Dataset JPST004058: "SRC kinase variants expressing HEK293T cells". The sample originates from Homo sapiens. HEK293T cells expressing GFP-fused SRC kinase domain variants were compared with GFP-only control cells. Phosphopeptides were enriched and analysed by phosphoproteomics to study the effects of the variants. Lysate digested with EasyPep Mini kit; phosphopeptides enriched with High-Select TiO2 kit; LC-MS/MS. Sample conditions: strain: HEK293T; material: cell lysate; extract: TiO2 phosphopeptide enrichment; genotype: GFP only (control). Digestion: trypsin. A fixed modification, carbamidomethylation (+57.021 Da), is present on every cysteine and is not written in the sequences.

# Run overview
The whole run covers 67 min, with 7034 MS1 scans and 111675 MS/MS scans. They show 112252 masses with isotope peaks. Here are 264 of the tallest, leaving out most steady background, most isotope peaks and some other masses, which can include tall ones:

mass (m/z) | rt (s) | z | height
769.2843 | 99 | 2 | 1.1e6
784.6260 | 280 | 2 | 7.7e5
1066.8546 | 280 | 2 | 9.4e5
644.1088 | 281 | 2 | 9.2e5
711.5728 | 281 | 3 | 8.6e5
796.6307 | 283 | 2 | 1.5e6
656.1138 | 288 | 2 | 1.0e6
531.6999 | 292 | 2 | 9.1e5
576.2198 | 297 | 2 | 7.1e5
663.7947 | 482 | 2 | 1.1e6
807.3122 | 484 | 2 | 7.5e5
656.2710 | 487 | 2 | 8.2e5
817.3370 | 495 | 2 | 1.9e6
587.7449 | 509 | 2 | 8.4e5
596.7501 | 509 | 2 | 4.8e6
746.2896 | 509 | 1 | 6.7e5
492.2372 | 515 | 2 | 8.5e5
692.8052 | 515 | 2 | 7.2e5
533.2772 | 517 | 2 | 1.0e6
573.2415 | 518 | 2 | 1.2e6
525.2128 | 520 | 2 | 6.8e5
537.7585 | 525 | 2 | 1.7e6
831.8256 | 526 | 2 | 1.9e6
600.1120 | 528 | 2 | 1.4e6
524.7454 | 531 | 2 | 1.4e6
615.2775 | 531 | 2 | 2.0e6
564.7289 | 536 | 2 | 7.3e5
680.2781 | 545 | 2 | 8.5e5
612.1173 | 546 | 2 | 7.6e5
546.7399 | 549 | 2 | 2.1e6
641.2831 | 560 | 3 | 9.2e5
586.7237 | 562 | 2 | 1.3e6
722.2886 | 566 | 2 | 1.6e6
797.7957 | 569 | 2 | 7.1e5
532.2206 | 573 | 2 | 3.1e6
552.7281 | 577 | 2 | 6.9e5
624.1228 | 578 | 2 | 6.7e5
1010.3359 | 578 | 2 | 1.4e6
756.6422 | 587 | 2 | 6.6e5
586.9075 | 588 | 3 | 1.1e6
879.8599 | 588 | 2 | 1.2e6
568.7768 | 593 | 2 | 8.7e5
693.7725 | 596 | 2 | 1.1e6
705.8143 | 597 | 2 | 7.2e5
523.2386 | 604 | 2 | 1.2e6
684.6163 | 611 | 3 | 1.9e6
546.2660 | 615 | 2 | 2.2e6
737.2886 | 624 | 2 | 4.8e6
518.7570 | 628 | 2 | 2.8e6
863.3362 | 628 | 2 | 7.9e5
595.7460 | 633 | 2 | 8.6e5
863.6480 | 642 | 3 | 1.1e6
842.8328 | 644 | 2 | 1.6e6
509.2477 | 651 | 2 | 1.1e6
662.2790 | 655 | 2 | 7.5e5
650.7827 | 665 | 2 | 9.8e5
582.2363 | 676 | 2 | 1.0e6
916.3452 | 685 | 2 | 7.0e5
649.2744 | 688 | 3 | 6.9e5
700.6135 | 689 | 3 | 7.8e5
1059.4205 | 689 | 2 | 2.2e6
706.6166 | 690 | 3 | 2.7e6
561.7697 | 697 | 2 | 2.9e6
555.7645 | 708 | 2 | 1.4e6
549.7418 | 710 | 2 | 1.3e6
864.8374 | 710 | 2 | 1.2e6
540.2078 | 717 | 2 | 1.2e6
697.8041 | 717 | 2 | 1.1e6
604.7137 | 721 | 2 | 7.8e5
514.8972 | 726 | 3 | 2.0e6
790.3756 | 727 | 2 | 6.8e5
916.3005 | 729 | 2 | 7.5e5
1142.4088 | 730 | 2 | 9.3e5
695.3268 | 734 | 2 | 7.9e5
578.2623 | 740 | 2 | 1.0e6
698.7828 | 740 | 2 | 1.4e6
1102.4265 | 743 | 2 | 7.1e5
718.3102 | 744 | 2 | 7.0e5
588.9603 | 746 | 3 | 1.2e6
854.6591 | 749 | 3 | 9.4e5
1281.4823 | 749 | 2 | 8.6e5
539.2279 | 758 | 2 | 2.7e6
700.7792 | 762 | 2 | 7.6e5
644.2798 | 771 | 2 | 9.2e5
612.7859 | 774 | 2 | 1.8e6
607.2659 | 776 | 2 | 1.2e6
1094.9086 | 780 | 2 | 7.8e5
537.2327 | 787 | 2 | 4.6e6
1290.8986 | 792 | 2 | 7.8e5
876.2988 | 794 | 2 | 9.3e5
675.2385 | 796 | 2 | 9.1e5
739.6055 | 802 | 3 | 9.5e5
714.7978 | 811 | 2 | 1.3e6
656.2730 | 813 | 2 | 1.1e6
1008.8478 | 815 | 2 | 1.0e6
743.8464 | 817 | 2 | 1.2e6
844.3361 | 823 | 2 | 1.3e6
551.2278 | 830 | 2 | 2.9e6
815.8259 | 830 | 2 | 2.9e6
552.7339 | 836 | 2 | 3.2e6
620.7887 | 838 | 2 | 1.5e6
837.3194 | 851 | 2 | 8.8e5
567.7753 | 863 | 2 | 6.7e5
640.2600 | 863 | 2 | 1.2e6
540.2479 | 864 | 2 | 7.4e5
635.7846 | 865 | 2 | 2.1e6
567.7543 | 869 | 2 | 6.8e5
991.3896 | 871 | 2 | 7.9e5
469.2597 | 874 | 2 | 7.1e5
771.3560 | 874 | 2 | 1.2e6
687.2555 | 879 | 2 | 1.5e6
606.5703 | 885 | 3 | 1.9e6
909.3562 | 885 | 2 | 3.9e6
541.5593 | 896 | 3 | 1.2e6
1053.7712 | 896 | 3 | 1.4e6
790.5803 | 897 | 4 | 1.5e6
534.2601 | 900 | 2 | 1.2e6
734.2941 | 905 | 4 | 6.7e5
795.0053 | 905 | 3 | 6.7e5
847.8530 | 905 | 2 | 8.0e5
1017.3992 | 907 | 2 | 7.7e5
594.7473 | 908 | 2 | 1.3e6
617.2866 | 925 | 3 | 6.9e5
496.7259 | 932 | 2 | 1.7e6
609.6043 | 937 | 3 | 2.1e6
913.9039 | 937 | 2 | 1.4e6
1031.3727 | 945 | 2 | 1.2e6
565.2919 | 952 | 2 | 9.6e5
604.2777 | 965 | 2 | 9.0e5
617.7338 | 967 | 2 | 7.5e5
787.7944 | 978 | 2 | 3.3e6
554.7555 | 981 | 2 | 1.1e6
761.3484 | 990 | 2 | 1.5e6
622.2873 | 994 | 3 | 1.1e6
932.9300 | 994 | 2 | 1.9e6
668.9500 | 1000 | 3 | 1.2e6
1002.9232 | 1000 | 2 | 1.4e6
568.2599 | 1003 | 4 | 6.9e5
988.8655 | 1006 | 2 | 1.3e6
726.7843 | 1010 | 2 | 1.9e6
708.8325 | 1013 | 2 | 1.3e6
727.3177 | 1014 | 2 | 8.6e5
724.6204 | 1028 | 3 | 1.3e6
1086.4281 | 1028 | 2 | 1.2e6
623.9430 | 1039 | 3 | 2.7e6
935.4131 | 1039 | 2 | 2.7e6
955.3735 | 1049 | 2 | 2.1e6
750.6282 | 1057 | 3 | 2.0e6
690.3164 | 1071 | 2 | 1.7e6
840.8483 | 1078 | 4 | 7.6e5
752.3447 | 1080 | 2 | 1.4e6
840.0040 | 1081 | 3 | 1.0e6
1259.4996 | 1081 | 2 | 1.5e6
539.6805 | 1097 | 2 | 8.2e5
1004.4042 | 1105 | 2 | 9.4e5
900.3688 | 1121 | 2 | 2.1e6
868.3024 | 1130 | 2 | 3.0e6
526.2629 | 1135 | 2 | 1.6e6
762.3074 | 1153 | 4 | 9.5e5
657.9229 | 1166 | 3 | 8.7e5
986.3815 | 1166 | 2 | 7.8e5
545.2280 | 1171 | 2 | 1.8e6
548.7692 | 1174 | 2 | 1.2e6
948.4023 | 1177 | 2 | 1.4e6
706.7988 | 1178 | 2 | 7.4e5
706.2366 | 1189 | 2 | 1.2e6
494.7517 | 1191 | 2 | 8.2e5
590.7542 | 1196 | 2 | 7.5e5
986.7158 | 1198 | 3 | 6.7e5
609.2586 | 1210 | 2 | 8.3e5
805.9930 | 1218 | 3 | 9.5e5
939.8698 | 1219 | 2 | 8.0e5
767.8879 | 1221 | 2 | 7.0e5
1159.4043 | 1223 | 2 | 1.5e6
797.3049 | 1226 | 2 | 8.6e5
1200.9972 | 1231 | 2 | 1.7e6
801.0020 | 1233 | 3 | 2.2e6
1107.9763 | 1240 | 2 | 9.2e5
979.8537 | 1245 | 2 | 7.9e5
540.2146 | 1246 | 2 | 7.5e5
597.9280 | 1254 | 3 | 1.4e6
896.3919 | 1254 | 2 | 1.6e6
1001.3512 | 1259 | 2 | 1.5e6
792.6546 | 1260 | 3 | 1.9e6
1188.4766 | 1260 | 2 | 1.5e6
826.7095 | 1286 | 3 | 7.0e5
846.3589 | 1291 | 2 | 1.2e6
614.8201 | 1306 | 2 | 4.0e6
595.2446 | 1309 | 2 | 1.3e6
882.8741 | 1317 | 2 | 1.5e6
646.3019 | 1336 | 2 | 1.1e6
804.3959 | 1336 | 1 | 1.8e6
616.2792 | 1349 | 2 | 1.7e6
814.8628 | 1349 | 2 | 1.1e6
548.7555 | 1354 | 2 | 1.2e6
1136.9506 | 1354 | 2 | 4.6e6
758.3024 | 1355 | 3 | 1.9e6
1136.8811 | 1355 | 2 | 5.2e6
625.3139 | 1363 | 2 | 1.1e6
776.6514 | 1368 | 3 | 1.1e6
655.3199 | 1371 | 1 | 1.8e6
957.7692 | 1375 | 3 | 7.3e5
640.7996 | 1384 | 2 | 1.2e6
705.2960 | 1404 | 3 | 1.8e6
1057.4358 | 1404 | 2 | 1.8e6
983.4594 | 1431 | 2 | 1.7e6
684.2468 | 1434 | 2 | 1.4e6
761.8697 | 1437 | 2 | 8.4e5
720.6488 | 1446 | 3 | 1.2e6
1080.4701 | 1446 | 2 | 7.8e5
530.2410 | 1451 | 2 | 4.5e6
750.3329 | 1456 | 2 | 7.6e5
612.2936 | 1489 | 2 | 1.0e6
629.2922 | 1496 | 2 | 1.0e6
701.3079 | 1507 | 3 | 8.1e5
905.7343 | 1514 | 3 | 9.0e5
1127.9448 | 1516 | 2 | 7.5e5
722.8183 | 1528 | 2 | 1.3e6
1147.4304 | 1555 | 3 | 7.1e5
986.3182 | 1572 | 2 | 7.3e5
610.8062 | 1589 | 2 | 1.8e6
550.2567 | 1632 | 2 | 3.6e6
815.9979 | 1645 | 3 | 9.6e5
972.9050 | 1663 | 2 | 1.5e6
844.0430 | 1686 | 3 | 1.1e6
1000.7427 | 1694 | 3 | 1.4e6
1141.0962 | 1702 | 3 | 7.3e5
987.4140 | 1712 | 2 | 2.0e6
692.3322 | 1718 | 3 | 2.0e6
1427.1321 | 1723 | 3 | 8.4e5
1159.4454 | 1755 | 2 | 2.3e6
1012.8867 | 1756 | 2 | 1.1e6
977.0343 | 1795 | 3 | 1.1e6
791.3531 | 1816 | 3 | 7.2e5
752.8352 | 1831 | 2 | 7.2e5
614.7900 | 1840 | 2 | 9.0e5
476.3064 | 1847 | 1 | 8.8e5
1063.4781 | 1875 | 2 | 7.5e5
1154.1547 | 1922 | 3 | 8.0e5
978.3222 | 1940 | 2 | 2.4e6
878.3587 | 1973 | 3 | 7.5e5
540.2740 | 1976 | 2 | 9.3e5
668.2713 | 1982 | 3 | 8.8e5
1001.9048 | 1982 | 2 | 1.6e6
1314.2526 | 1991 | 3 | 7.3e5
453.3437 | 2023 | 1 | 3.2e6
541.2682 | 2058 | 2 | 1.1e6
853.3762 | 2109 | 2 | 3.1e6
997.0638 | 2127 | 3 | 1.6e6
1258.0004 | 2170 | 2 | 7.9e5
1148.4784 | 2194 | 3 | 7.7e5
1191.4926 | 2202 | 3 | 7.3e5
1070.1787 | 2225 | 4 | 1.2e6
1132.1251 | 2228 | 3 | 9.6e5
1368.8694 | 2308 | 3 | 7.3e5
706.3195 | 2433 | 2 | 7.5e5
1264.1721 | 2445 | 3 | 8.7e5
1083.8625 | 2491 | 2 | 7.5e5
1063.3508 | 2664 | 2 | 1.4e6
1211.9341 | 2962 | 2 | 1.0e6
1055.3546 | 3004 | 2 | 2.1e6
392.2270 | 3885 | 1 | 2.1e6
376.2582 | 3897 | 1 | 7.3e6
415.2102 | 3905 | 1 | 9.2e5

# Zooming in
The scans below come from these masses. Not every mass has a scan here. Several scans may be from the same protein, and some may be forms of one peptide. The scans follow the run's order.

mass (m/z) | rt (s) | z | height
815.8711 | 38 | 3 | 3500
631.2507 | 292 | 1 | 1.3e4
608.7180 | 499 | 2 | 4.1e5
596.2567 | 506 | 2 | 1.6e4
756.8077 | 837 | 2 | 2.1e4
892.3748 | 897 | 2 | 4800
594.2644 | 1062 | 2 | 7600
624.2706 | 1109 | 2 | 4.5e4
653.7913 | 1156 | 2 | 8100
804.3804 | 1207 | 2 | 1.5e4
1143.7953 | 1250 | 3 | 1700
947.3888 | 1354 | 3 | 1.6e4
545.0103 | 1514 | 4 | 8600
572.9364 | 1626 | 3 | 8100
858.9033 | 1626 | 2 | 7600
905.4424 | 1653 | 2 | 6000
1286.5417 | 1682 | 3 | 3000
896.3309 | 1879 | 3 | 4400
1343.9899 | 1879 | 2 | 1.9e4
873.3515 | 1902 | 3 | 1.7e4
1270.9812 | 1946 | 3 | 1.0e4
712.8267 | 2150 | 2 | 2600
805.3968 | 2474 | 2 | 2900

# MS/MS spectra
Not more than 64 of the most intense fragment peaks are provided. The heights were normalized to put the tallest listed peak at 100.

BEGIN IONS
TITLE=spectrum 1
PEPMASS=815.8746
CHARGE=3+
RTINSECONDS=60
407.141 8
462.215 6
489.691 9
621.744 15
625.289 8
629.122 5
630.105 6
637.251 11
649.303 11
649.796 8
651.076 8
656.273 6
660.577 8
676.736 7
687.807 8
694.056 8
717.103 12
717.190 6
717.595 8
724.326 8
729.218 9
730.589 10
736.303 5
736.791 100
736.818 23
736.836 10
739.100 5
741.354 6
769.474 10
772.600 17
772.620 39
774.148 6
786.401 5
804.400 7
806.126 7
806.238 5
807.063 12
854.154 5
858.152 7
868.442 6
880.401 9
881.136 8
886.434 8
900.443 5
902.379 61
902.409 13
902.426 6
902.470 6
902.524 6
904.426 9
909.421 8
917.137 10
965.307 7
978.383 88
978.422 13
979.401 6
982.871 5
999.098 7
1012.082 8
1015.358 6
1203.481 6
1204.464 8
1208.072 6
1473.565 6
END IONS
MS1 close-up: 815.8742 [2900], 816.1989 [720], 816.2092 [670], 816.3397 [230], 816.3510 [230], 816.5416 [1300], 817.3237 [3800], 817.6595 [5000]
Call: unidentified

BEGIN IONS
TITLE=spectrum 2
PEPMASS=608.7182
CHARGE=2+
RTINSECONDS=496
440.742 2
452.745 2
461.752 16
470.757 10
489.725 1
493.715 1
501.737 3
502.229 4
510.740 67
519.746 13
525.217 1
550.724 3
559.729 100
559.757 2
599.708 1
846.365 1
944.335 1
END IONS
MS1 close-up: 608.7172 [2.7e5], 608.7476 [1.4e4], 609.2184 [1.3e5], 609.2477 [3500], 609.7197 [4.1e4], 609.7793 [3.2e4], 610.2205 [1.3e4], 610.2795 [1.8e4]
Call: CS[Phospho]YIS[Phospho]RDR (prob. 0.40) / CSY[Phospho]IS[Phospho]RDR (prob. 0.10) / CS[Phospho]Y[Phospho]ISRDR (prob. 0.10) / something else (prob. 0.40)
The site of the modification is ambiguous.
Protein: Pappalysin-1 (PAPPA, Q13219), if the peptide is right
Peak annotations (first sequence): 559.73 = p-H3PO4^2+, 599.71 = p-H2O^2+, 944.34 = b7-H3PO4

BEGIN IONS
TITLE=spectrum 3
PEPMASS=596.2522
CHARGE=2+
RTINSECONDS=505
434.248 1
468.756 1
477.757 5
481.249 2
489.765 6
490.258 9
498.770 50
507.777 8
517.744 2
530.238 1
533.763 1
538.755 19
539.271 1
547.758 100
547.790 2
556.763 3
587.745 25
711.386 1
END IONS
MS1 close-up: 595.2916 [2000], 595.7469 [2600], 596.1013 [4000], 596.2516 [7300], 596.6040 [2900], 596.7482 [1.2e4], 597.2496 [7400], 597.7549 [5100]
Call: QRS[Phospho]IS[Phospho]ERR (prob. 0.60) / something else (prob. 0.40)
Protein: Regulating synaptic membrane exocytosis protein 2 (RIMS2, Q9UQ26), if the peptide is right
Peak annotations: 587.75 = p-NH3^2+

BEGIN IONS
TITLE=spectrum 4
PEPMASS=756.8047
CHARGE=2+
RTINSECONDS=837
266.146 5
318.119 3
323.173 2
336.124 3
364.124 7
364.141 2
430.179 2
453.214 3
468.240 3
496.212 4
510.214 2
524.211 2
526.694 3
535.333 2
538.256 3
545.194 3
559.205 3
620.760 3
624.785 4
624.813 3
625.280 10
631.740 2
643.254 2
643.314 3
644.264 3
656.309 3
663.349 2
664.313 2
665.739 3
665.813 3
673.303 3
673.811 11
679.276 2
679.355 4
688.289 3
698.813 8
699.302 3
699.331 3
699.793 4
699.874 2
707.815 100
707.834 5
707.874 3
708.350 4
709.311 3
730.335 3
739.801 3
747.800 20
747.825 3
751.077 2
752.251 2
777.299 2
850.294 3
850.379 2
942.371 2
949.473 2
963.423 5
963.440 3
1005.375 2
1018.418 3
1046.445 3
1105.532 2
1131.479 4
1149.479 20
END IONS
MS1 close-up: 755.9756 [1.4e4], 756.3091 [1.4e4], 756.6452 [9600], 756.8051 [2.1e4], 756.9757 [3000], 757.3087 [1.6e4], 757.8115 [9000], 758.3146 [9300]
Call: S[Phospho]PVGENADEHYSK (prob. 0.99)
Protein: Mediator of RNA polymerase II transcription subunit 12-like protein (MED12L, Q86YW9)
Peak annotations: 266.15 = b3-H3PO4, 323.17 = b4-H3PO4, 364.12 = b3, 545.19 = internal DEHY, 624.79 = y11^2+, 673.30 = y12^2+, 707.82 = p-H3PO4^2+, 747.80 = p-H2O^2+, 850.29 = b8, 963.42 = y8, 1018.42 = b10-H3PO4, 1131.48 = y10-H2O, 1149.48 = y10

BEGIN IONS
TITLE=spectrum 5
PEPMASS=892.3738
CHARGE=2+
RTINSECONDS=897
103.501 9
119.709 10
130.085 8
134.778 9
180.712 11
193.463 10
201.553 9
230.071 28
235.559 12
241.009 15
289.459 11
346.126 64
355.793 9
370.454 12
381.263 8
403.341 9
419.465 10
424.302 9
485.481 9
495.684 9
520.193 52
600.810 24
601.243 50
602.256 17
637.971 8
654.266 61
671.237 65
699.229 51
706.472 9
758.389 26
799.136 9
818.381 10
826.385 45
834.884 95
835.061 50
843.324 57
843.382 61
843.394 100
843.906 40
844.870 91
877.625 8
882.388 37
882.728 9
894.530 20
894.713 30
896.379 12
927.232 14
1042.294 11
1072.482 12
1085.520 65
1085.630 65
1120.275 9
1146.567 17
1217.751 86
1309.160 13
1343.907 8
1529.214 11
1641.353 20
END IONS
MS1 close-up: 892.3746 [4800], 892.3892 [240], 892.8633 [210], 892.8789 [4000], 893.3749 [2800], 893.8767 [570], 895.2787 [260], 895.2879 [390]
Call: TEDS[Phospho]SVPETPDNERK (prob. 0.40) / TEDSS[Phospho]VPETPDNERK (prob. 0.10) / T[Phospho]EDSSVPETPDNERK (prob. 0.10) / something else (prob. 0.40)
The site of the modification is ambiguous.
Protein: SWI/SNF-related matrix-associated actin-dependent regulator of chromatin subfamily A containing DEAD/H box 1 (SMARCAD1, Q9H4L7), if the peptide is right
Peak annotations (first sequence): 130.09 = y1-NH3, 346.13 = b3, 601.24 = b6-H3PO4, 699.23 = b6, 758.39 = y6, 843.38 = p-H3PO4^2+, 1085.52 = y9

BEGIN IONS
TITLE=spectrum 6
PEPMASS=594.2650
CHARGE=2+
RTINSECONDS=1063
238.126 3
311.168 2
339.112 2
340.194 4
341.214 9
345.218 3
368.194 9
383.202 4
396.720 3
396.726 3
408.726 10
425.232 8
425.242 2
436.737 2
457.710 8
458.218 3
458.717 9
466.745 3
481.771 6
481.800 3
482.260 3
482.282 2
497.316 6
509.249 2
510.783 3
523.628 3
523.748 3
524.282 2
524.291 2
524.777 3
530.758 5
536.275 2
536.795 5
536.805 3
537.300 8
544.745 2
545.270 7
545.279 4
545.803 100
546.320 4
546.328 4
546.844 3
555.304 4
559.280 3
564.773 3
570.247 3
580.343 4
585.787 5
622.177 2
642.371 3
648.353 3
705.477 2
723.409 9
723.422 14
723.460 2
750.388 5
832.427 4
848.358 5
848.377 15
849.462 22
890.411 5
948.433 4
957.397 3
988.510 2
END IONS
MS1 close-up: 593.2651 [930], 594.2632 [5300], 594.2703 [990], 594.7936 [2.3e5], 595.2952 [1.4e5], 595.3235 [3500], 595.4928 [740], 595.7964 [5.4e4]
Call: ASDPAS[Phospho]PHIGR (prob. 0.90)
Protein: Supervillin (SVIL, O95425)
Peak annotations: 345.22 = y3, 408.73 = y8-H3PO4^2+, 457.71 = y8^2+, 458.22 = b10-H3PO4^2+, 482.28 = y4, 545.28 = p-H3PO4^2+, 648.35 = y6-H3PO4

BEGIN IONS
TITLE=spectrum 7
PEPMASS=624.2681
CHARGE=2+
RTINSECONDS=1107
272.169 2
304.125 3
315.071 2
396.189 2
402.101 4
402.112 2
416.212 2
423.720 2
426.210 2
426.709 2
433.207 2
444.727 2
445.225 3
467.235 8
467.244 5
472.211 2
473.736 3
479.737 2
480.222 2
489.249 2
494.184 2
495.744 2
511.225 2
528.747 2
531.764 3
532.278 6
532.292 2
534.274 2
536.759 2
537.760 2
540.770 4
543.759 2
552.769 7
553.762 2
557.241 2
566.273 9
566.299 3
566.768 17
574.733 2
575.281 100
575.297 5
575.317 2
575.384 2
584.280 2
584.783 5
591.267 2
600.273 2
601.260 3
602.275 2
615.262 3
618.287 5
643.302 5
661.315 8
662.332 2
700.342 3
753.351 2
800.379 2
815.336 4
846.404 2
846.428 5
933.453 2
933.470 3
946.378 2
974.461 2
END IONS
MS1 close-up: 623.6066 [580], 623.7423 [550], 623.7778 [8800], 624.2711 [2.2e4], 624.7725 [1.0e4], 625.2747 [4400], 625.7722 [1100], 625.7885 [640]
Call: no peptide assigned

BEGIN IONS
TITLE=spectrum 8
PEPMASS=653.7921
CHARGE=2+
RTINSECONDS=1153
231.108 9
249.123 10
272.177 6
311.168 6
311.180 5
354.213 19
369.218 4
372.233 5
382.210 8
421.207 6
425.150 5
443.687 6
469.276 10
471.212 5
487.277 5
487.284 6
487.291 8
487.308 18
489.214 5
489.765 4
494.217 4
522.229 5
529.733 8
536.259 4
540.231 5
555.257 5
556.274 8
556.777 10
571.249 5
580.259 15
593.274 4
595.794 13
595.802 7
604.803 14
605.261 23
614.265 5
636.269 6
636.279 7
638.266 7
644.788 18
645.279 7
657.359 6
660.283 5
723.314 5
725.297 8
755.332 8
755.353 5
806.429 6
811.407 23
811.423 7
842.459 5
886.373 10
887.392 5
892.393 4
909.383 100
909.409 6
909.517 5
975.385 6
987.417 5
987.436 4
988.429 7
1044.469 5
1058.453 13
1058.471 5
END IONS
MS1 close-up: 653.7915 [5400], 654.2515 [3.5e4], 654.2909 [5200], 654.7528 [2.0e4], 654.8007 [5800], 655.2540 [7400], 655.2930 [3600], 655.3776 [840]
Call: FTATMST[Phospho]PDKK (prob. 0.60) / FTATMS[Phospho]TPDKK (prob. 0.35)
The site of the modification is ambiguous.
Protein: Protein lin-9 homolog (LIN9, Q5TKA1)
Peak annotations (first sequence): 249.12 = b2, 421.21 = b4, 443.69 = y7^2+, 469.28 = y4-H2O, 487.29 = y4, 494.22 = y8^2+, 529.73 = y9^2+, 571.25 = y10-H2O^2+, 580.26 = y10^2+, 604.80 = p-H3PO4^2+, 644.79 = p-H2O^2+, 645.28 = p-NH3^2+, 657.36 = y6-H3PO4, 755.33 = y6, 886.37 = y7, 987.42 = y8, 1058.45 = y9

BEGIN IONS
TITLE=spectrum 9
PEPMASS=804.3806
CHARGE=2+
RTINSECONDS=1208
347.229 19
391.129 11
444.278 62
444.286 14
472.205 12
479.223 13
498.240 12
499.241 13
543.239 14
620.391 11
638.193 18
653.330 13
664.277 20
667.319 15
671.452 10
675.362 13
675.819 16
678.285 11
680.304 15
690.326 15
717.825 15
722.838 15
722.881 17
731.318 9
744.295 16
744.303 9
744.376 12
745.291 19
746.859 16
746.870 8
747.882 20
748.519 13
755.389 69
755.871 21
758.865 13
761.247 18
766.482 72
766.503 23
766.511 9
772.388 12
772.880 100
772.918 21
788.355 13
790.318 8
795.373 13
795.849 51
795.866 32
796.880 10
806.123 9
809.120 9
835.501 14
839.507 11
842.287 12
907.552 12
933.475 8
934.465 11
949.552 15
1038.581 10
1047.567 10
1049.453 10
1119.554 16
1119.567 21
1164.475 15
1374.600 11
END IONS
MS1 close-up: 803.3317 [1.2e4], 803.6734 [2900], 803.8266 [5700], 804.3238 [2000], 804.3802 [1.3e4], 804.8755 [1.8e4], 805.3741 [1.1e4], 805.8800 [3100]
Call: VGM[Oxidation]ADANS[Phospho]PPKPLSK (prob. 0.99)
Protein: DNA (cytosine-5)-methyltransferase 1 (DNMT1, P26358)
Peak annotations: 347.23 = y3, 391.13 = internal GM[Oxidation]AD, 444.28 = y4, 717.83 = y13-NH3^2+, 731.32 = b14^2+, 744.30 = b8-H3PO4, 755.39 = p-H3PO4^2+, 766.48 = y7, 795.37 = p-H2O^2+, 795.87 = p-NH3^2+, 835.50 = y8-H3PO4, 842.29 = b8, 933.48 = y8, 949.55 = y9-H3PO4, 1164.48 = b11, 1374.60 = b13

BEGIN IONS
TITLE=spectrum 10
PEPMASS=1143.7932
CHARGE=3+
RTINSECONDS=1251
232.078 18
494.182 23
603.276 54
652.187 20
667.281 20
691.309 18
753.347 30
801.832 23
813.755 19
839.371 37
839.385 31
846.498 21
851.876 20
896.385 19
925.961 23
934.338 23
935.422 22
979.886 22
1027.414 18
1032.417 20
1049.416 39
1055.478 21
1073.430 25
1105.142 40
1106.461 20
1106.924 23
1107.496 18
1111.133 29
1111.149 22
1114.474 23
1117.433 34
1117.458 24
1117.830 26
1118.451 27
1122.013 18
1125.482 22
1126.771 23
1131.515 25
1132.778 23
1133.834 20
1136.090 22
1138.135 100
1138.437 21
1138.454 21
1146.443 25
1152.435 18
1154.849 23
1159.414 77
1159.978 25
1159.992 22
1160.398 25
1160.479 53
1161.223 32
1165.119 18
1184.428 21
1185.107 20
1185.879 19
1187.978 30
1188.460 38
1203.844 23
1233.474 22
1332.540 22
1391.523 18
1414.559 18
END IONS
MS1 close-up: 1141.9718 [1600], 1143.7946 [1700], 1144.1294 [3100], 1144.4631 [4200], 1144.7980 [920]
Call: YPAPSSSSSSSSSSSSSS[Phospho]PSSVNYSESNSTDSTK (prob. 0.10) / YPAPSSSSS[Phospho]SSSSSSSSSPSSVNYSESNSTDSTK (prob. 0.05) / YPAPSSSS[Phospho]SSSSSSSSSSPSSVNYSESNSTDSTK (prob. 0.05) / YPAPSSSSSS[Phospho]SSSSSSSSPSSVNYSESNSTDSTK (prob. 0.05) / something else (prob. 0.75)
The site of the modification is ambiguous.
Protein: Ran-binding protein 10 (RANBP10, Q6VN20), if the peptide is right
Peak annotations (first sequence): 603.28 = b6, 839.37 = y8, 851.88 = y16^2+, 1111.13 = p-H3PO4^3+, 1125.48 = b12, 1138.14 = p-NH3^3+, 1187.98 = y23-NH3^2+, 1332.54 = y12

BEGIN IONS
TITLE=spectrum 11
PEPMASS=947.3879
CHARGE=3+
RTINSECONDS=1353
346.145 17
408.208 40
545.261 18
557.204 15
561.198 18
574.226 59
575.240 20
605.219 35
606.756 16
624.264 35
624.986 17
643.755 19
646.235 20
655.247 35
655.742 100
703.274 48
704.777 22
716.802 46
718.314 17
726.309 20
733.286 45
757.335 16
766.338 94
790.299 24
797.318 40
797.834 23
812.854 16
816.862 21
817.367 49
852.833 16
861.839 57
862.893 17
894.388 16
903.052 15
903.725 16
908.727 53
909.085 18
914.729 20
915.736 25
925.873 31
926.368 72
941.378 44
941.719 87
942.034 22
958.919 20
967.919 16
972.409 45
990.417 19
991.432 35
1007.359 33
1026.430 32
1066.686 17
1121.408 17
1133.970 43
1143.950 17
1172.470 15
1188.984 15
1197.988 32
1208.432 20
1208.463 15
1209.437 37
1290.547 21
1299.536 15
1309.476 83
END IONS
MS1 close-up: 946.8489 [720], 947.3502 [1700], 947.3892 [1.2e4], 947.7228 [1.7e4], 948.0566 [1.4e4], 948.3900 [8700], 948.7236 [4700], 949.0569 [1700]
Call: ENMAQESSIQEQGVTSNTS[Phospho]DSESSSK (prob. 0.60) / ENMAQESSIQEQGVTSNTSDS[Phospho]ESSSK (prob. 0.20) / ENMAQESSIQEQGVTSNT[Phospho]SDSESSSK (prob. 0.15)
The site of the modification is ambiguous.
Protein: Isoform 2 of Disks large homolog 3 (DLG3, Q92796-2) (or a close relative)
Peak annotations (first sequence): 408.21 = y4, 557.20 = b5-NH3, 561.20 = y10^2+, 574.23 = b5, 646.24 = y12-H2O^2+, 655.25 = y12^2+, 703.27 = b6, 704.78 = y13^2+, 733.29 = y14^2+, 790.30 = b7, 797.32 = y15^2+, 812.85 = y16-H3PO4^2+, 852.83 = y16-H2O^2+, 861.84 = y16^2+, 914.73 = p-H3PO4^3+, 925.87 = y17^2+, 941.38 = p-H2O^3+, 941.72 = p-NH3^3+, 972.41 = b9-H2O, 990.42 = b9, 1007.36 = y9, 1121.41 = y10, 1133.97 = y21^2+, 1188.98 = y22-H2O^2+, 1197.99 = y22^2+, 1208.43 = y11, 1309.48 = y12

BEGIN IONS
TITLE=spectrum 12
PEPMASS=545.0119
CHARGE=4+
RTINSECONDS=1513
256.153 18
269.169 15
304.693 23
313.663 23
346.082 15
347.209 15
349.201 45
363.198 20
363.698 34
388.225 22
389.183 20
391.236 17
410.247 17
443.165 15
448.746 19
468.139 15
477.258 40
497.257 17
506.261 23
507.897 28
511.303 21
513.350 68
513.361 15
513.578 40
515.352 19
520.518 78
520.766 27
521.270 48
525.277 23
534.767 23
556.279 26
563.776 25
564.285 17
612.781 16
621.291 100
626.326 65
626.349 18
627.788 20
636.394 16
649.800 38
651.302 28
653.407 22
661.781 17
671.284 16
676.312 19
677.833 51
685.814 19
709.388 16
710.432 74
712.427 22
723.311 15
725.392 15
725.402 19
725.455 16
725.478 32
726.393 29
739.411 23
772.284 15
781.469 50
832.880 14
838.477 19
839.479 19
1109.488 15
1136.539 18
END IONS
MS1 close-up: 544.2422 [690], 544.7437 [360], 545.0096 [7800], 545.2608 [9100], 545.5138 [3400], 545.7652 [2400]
Call: none found

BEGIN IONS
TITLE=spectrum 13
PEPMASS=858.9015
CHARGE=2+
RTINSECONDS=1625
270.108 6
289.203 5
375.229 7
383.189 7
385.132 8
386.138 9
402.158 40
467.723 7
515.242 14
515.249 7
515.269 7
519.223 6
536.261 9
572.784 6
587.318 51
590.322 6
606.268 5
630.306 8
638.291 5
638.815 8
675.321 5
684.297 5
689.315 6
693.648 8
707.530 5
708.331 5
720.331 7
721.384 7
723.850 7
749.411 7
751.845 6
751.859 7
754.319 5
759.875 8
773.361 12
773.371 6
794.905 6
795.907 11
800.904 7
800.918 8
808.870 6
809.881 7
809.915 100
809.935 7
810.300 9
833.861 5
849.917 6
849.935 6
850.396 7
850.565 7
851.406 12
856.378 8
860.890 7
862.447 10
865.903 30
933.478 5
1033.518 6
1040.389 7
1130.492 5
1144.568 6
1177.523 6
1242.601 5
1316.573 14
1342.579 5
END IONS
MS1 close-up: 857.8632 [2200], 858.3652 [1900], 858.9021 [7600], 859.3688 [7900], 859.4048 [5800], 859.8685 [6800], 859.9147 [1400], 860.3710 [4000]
Call: VDNLTYRTS[Phospho]PDSLR (prob. 0.85) / something else (prob. 0.15)
Protein: Serine/arginine-rich splicing factor 8 (SRSF8, Q9BRL6)
Peak annotations: 587.32 = y5, 638.29 = y10^2+, 689.32 = b6-NH3, 751.86 = y12^2+, 754.32 = y6, 809.92 = p-H3PO4^2+, 850.40 = p-NH3^2+, 862.45 = b7, 1130.49 = b9, 1342.58 = b11

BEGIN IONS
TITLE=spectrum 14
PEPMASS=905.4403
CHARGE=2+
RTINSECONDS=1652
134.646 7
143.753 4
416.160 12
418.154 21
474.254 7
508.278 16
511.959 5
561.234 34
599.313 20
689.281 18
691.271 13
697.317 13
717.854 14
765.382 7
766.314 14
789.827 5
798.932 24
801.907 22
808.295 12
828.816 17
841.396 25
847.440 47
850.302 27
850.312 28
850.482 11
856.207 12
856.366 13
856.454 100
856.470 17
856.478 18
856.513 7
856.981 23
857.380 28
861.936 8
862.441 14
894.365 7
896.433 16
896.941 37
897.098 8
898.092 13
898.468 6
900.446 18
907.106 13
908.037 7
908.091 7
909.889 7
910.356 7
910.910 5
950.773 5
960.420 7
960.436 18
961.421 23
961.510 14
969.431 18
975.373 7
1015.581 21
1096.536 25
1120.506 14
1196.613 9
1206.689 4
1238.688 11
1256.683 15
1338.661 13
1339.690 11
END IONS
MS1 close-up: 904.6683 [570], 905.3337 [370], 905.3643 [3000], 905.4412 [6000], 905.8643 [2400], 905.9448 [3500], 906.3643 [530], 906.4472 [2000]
Call: DRVLDDVSIRS[Phospho]PETK (prob. 0.30) / DRVLDDVSIRSPET[Phospho]K (prob. 0.05) / something else (prob. 0.65)
The site of the modification is ambiguous.
Protein: Nucleosome-remodeling factor subunit BPTF (BPTF, Q12830), if the peptide is right
Peak annotations (first sequence): 474.25 = y4, 599.31 = b5, 697.32 = b6-NH3, 798.93 = y14-H3PO4^2+, 856.45 = p-H3PO4^2+, 896.43 = p-H2O^2+, 896.94 = p-NH3^2+, 900.45 = b8, 1096.54 = y9

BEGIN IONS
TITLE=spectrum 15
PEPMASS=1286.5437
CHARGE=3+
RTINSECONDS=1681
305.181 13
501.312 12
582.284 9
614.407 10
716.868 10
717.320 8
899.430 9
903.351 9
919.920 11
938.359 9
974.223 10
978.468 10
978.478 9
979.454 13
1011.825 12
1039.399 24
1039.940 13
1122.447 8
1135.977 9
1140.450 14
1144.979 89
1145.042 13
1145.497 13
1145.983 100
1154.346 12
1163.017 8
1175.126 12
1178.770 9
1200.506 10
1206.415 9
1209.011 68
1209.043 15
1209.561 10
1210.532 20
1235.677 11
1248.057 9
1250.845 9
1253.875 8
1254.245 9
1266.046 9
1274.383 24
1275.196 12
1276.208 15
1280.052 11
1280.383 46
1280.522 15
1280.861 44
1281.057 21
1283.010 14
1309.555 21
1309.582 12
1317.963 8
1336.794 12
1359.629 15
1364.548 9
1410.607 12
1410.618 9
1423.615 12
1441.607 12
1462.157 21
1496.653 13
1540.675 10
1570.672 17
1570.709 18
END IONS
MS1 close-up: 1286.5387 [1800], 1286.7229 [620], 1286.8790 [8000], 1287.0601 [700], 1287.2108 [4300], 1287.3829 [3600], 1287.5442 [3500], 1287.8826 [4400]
Call: TCESSNTSATTTSIQPNLENSNSSSELNSSQS[Phospho]ESAK (prob. 0.25) / TCESSNTSATTTSIQPNLENSNSSSELNSS[Phospho]QSESAK (prob. 0.20) / TCESSNTSATTTSIQPNLENSNSSSELNS[Phospho]SQSESAK (prob. 0.15) / something else (prob. 0.40)
The site of the modification is ambiguous.
Protein: Nucleosome-remodeling factor subunit BPTF (BPTF, Q12830), if the peptide is right
Peak annotations (first sequence): 305.18 = y3, 903.35 = y8, 938.36 = b9, 1039.40 = b10, 1122.45 = b11-H2O, 1135.98 = y21-H2O^2+, 1140.45 = b11, 1144.98 = y21^2+, 1200.51 = y22-NH3^2+, 1209.01 = y22^2+, 1253.88 = p-H3PO4^3+, 1280.52 = p-H2O^3+, 1280.86 = p-NH3^3+, 1423.62 = b14-H2O, 1441.61 = b14

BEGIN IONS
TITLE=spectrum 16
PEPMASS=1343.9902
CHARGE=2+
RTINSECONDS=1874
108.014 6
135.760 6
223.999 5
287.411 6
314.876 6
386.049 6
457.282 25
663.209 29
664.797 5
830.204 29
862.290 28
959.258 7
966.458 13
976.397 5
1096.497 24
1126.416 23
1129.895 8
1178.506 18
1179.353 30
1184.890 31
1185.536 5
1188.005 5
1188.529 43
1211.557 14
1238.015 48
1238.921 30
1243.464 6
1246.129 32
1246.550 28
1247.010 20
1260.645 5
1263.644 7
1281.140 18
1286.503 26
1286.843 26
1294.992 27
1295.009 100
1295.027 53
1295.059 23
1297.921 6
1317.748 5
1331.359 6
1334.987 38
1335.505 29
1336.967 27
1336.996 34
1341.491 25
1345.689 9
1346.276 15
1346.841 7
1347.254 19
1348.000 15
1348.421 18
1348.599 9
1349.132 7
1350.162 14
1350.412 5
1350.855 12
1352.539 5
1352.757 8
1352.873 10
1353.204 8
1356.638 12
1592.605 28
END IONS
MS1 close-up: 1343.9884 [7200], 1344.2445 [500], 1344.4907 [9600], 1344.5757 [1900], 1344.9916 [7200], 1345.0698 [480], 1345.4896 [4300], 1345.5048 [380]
Call: KLS[Phospho]S[Phospho]SS[Phospho]EPYEEDEFNDDQSIK (prob. 0.10) / KLSS[Phospho]S[Phospho]S[Phospho]EPYEEDEFNDDQSIK (prob. 0.10) / KLS[Phospho]SS[Phospho]S[Phospho]EPYEEDEFNDDQSIK (prob. 0.10) / something else (prob. 0.70)
The site of the modification is ambiguous.
Protein: SWI/SNF-related matrix-associated actin-dependent regulator of chromatin subfamily A containing DEAD/H box 1 (SMARCAD1, Q9H4L7), if the peptide is right
Peak annotations (first sequence): 457.28 = y4-H2O, 663.21 = b5, 830.20 = b6, 959.26 = b7, 966.46 = y8, 1295.01 = p-H3PO4^2+, 1334.99 = p-H2O^2+, 1348.42 = b10

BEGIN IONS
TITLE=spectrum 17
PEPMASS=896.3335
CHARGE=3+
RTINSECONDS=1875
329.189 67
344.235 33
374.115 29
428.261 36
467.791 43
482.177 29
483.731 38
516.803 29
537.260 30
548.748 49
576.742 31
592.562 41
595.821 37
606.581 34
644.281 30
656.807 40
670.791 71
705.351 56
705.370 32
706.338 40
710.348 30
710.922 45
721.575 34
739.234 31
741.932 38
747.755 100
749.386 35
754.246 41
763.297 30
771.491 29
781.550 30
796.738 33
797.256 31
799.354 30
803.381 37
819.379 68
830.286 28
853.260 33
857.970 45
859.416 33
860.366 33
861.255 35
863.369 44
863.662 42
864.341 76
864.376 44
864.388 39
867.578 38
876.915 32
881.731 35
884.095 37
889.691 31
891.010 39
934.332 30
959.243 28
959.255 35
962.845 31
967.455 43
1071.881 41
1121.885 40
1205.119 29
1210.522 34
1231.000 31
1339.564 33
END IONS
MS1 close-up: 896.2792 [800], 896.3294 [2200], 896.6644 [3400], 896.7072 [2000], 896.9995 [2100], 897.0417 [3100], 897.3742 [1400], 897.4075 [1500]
Call: KLS[Phospho]S[Phospho]S[Phospho]SEPYEEDEFNDDQSIK (prob. 0.20) / KLSS[Phospho]S[Phospho]S[Phospho]EPYEEDEFNDDQSIK (prob. 0.20) / KLS[Phospho]S[Phospho]SS[Phospho]EPYEEDEFNDDQSIK (prob. 0.15) / KLS[Phospho]SS[Phospho]S[Phospho]EPYEEDEFNDDQSIK (prob. 0.15) / something else (prob. 0.30)
The site of the modification is ambiguous.
Protein: SWI/SNF-related matrix-associated actin-dependent regulator of chromatin subfamily A containing DEAD/H box 1 (SMARCAD1, Q9H4L7), if the peptide is right
Peak annotations (first sequence): 483.73 = y8^2+, 705.35 = y6, 739.23 = b11^2+, 747.76 = b12-H3PO4^2+, 796.74 = b12^2+, 819.38 = y7, 861.26 = b13^2+, 863.66 = p-H3PO4^3+, 959.26 = b7, 1121.89 = b18-H3PO4^2+, 1210.52 = y10, 1339.56 = y11

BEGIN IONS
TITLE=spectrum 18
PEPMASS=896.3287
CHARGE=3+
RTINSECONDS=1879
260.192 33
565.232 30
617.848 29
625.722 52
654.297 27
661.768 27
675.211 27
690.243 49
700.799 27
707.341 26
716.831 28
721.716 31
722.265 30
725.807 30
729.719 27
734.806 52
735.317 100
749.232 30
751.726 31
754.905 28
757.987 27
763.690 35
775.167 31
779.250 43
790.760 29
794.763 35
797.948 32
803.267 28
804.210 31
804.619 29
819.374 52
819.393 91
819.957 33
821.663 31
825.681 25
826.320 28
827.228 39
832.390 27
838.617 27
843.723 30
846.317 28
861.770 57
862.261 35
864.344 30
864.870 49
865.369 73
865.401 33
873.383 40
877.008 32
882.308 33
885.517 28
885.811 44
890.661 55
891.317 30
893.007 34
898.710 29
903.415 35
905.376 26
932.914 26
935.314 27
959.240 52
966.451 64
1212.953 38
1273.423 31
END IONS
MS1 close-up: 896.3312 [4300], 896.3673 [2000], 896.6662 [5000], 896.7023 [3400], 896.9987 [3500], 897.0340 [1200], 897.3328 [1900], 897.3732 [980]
Call: KLSS[Phospho]S[Phospho]S[Phospho]EPYEEDEFNDDQSIK (prob. 0.25) / KLS[Phospho]S[Phospho]SS[Phospho]EPYEEDEFNDDQSIK (prob. 0.20) / KLS[Phospho]SS[Phospho]S[Phospho]EPYEEDEFNDDQSIK (prob. 0.20) / KLS[Phospho]S[Phospho]S[Phospho]SEPYEEDEFNDDQSIK (prob. 0.15) / something else (prob. 0.20)
The site of the modification is ambiguous.
Protein: SWI/SNF-related matrix-associated actin-dependent regulator of chromatin subfamily A containing DEAD/H box 1 (SMARCAD1, Q9H4L7), if the peptide is right
Peak annotations (first sequence): 565.23 = b5-H3PO4, 625.72 = b10-H3PO4^2+, 661.77 = y11-NH3^2+, 690.24 = b11-H3PO4^2+, 725.81 = y12-H2O^2+, 734.81 = y12^2+, 819.39 = y7, 864.87 = y14^2+, 865.37 = y14^2+ 13C, 885.81 = b14-H3PO4^2+, 890.66 = p-NH3^3+, 959.24 = b7, 966.45 = y8

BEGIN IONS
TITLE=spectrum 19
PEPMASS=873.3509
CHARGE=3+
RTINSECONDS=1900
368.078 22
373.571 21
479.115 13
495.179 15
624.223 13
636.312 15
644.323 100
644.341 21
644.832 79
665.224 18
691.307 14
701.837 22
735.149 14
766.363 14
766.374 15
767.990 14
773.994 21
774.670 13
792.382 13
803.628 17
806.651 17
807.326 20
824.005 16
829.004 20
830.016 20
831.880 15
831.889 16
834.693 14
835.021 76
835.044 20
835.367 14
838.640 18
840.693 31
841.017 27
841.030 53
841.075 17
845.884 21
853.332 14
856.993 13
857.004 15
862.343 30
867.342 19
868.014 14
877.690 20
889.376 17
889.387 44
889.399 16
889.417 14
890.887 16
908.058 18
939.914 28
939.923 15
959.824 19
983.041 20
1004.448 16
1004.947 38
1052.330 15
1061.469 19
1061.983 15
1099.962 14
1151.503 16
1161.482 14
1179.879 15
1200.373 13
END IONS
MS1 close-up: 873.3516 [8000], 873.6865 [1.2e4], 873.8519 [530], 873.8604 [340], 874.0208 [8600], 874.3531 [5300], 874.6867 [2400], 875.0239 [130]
Call: EAS[Phospho]ENETDMEDPREIQTDSWR (prob. 0.90)
Protein: Nesprin-2 (SYNE2, Q8WXH0)
Peak annotations: 368.08 = b3, 479.12 = b4-H2O, 644.32 = y10^2+, 701.84 = y11^2+, 766.36 = y12^2+, 806.65 = y19^3+, 831.88 = y13^2+, 840.69 = p-H3PO4^3+, 841.03 = p-H3PO4^3+ 13C, 867.34 = p-H2O^3+, 889.40 = y14^2+, 939.91 = y15^2+, 1004.45 = y16^2+, 1061.47 = y17^2+

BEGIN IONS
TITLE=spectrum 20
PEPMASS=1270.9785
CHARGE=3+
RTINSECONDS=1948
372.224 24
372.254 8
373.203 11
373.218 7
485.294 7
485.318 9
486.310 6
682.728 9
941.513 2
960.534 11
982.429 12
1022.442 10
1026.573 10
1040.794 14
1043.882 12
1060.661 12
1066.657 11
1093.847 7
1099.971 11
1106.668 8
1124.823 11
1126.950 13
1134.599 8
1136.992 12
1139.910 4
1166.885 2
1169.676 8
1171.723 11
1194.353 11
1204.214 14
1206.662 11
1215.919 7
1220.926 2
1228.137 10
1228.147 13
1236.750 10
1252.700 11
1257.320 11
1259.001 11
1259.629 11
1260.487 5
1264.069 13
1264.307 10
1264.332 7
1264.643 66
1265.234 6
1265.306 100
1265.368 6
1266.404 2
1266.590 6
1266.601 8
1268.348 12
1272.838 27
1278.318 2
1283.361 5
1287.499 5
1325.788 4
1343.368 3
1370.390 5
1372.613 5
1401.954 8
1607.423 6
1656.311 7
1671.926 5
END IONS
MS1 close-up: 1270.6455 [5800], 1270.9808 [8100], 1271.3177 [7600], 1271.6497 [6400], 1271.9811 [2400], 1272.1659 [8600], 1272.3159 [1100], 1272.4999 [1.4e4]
Call: not identified

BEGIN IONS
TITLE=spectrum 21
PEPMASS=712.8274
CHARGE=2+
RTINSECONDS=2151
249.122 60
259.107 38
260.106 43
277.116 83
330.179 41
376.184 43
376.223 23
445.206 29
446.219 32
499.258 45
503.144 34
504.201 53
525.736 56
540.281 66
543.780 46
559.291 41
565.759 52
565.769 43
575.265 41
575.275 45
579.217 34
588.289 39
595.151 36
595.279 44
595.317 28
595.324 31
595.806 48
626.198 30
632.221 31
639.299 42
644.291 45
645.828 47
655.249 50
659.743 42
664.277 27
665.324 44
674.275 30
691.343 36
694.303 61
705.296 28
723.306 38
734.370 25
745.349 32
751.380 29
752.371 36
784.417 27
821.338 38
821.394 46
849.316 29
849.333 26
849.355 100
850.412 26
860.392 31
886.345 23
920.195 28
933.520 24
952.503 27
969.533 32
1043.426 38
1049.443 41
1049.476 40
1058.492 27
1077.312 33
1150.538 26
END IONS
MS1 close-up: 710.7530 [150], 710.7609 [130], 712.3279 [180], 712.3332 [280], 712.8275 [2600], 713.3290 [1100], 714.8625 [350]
Call: EFVSISS[Phospho]PAHVAT (prob. 0.65) / EFVSIS[Phospho]SPAHVAT (prob. 0.25)
The site of the modification is ambiguous.
Protein: E3 ubiquitin-protein ligase CBL (CBL, P22681)
Peak annotations (first sequence): 249.12 = a2, 259.11 = b2-H2O, 277.12 = b2, 376.18 = b3, 445.21 = b4-H2O, 565.77 = y11-H2O^2+, 595.32 = y6, 639.30 = y12-H2O^2+, 644.29 = b12-H2O^2+, 751.38 = y8-H3PO4, 849.36 = y8, 1049.48 = y10

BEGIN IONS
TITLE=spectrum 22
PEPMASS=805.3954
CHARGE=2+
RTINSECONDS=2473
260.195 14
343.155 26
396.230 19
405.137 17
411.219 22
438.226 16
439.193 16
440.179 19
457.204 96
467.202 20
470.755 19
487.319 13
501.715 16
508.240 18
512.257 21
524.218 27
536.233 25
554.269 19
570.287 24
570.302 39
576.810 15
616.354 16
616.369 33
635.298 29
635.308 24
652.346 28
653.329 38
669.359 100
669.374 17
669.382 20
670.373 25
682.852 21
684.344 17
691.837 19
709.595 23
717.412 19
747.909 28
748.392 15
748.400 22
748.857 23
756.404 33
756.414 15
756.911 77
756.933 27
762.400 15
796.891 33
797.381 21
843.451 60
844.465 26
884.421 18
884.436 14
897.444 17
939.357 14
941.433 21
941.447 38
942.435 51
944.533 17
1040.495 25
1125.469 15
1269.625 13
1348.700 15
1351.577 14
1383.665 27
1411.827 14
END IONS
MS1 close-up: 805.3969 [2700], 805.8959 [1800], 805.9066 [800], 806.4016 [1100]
Call: LNNDLVGS[Phospho]TENLLK (prob. 0.90) / LNNDLVGST[Phospho]ENLLK (prob. 0.10)
The site of the modification is ambiguous.
Protein: Macoilin (MACO1, Q8N5G2)
Peak annotations (first sequence): 260.20 = y2, 439.19 = b4-H2O, 440.18 = b4-NH3, 457.20 = b4, 487.32 = y4, 570.29 = b5, 616.37 = y5, 669.36 = b6, 691.84 = y12^2+, 717.41 = y6, 748.86 = y13^2+, 756.40 = p-H3PO4^2+, 796.89 = p-NH3^2+, 843.45 = y8-H3PO4, 884.42 = y7, 941.43 = y8, 1040.50 = y9

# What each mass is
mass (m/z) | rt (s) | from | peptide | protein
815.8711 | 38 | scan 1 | not assigned | -
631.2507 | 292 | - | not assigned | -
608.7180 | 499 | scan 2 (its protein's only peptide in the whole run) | CS[Phospho]YIS[Phospho]RDR (only a guess) | PAPPA, if the peptide is right (rests on one peptide)
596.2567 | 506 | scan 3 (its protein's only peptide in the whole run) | QRS[Phospho]IS[Phospho]ERR (uncertain) | RIMS2, if the peptide is right (rests on one peptide)
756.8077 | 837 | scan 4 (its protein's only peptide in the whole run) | S[Phospho]PVGENADEHYSK | MED12L (rests on one peptide)
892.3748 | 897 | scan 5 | TEDS[Phospho]SVPETPDNERK (only a guess) | SMARCAD1, if the peptide is right
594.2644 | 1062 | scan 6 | ASDPAS[Phospho]PHIGR | SVIL
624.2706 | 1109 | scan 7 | not assigned | -
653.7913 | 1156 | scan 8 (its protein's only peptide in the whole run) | FTATMST[Phospho]PDKK (site uncertain) | LIN9 (rests on one peptide)
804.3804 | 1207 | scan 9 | VGM[Oxidation]ADANS[Phospho]PPKPLSK | DNMT1
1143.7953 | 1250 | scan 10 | YPAPSSSSSSSSSSSSSS[Phospho]PSSVNYSESNSTDSTK (only a guess) | RANBP10, if the peptide is right
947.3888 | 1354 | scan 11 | ENMAQESSIQEQGVTSNTS[Phospho]DSESSSK (site uncertain) | DLG3 (or a close relative)
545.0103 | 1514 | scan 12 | not assigned | -
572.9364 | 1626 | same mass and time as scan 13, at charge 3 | VDNLTYRTS[Phospho]PDSLR | SRSF8
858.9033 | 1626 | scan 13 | VDNLTYRTS[Phospho]PDSLR | SRSF8
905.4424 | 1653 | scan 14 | DRVLDDVSIRS[Phospho]PETK (only a guess) | BPTF, if the peptide is right
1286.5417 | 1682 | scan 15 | TCESSNTSATTTSIQPNLENSNSSSELNSSQS[Phospho]ESAK (only a guess) | BPTF, if the peptide is right
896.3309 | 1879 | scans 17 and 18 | KLSS[Phospho]S[Phospho]S[Phospho]EPYEEDEFNDDQSIK (only a guess) | SMARCAD1, if the peptide is right
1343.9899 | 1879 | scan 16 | KLS[Phospho]S[Phospho]SS[Phospho]EPYEEDEFNDDQSIK (only a guess) | SMARCAD1, if the peptide is right
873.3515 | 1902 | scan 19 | EAS[Phospho]ENETDMEDPREIQTDSWR | SYNE2
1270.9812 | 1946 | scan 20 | not assigned | -
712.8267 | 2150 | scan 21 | EFVSISS[Phospho]PAHVAT (site uncertain) | CBL
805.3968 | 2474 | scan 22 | LNNDLVGS[Phospho]TENLLK (site uncertain) | MACO1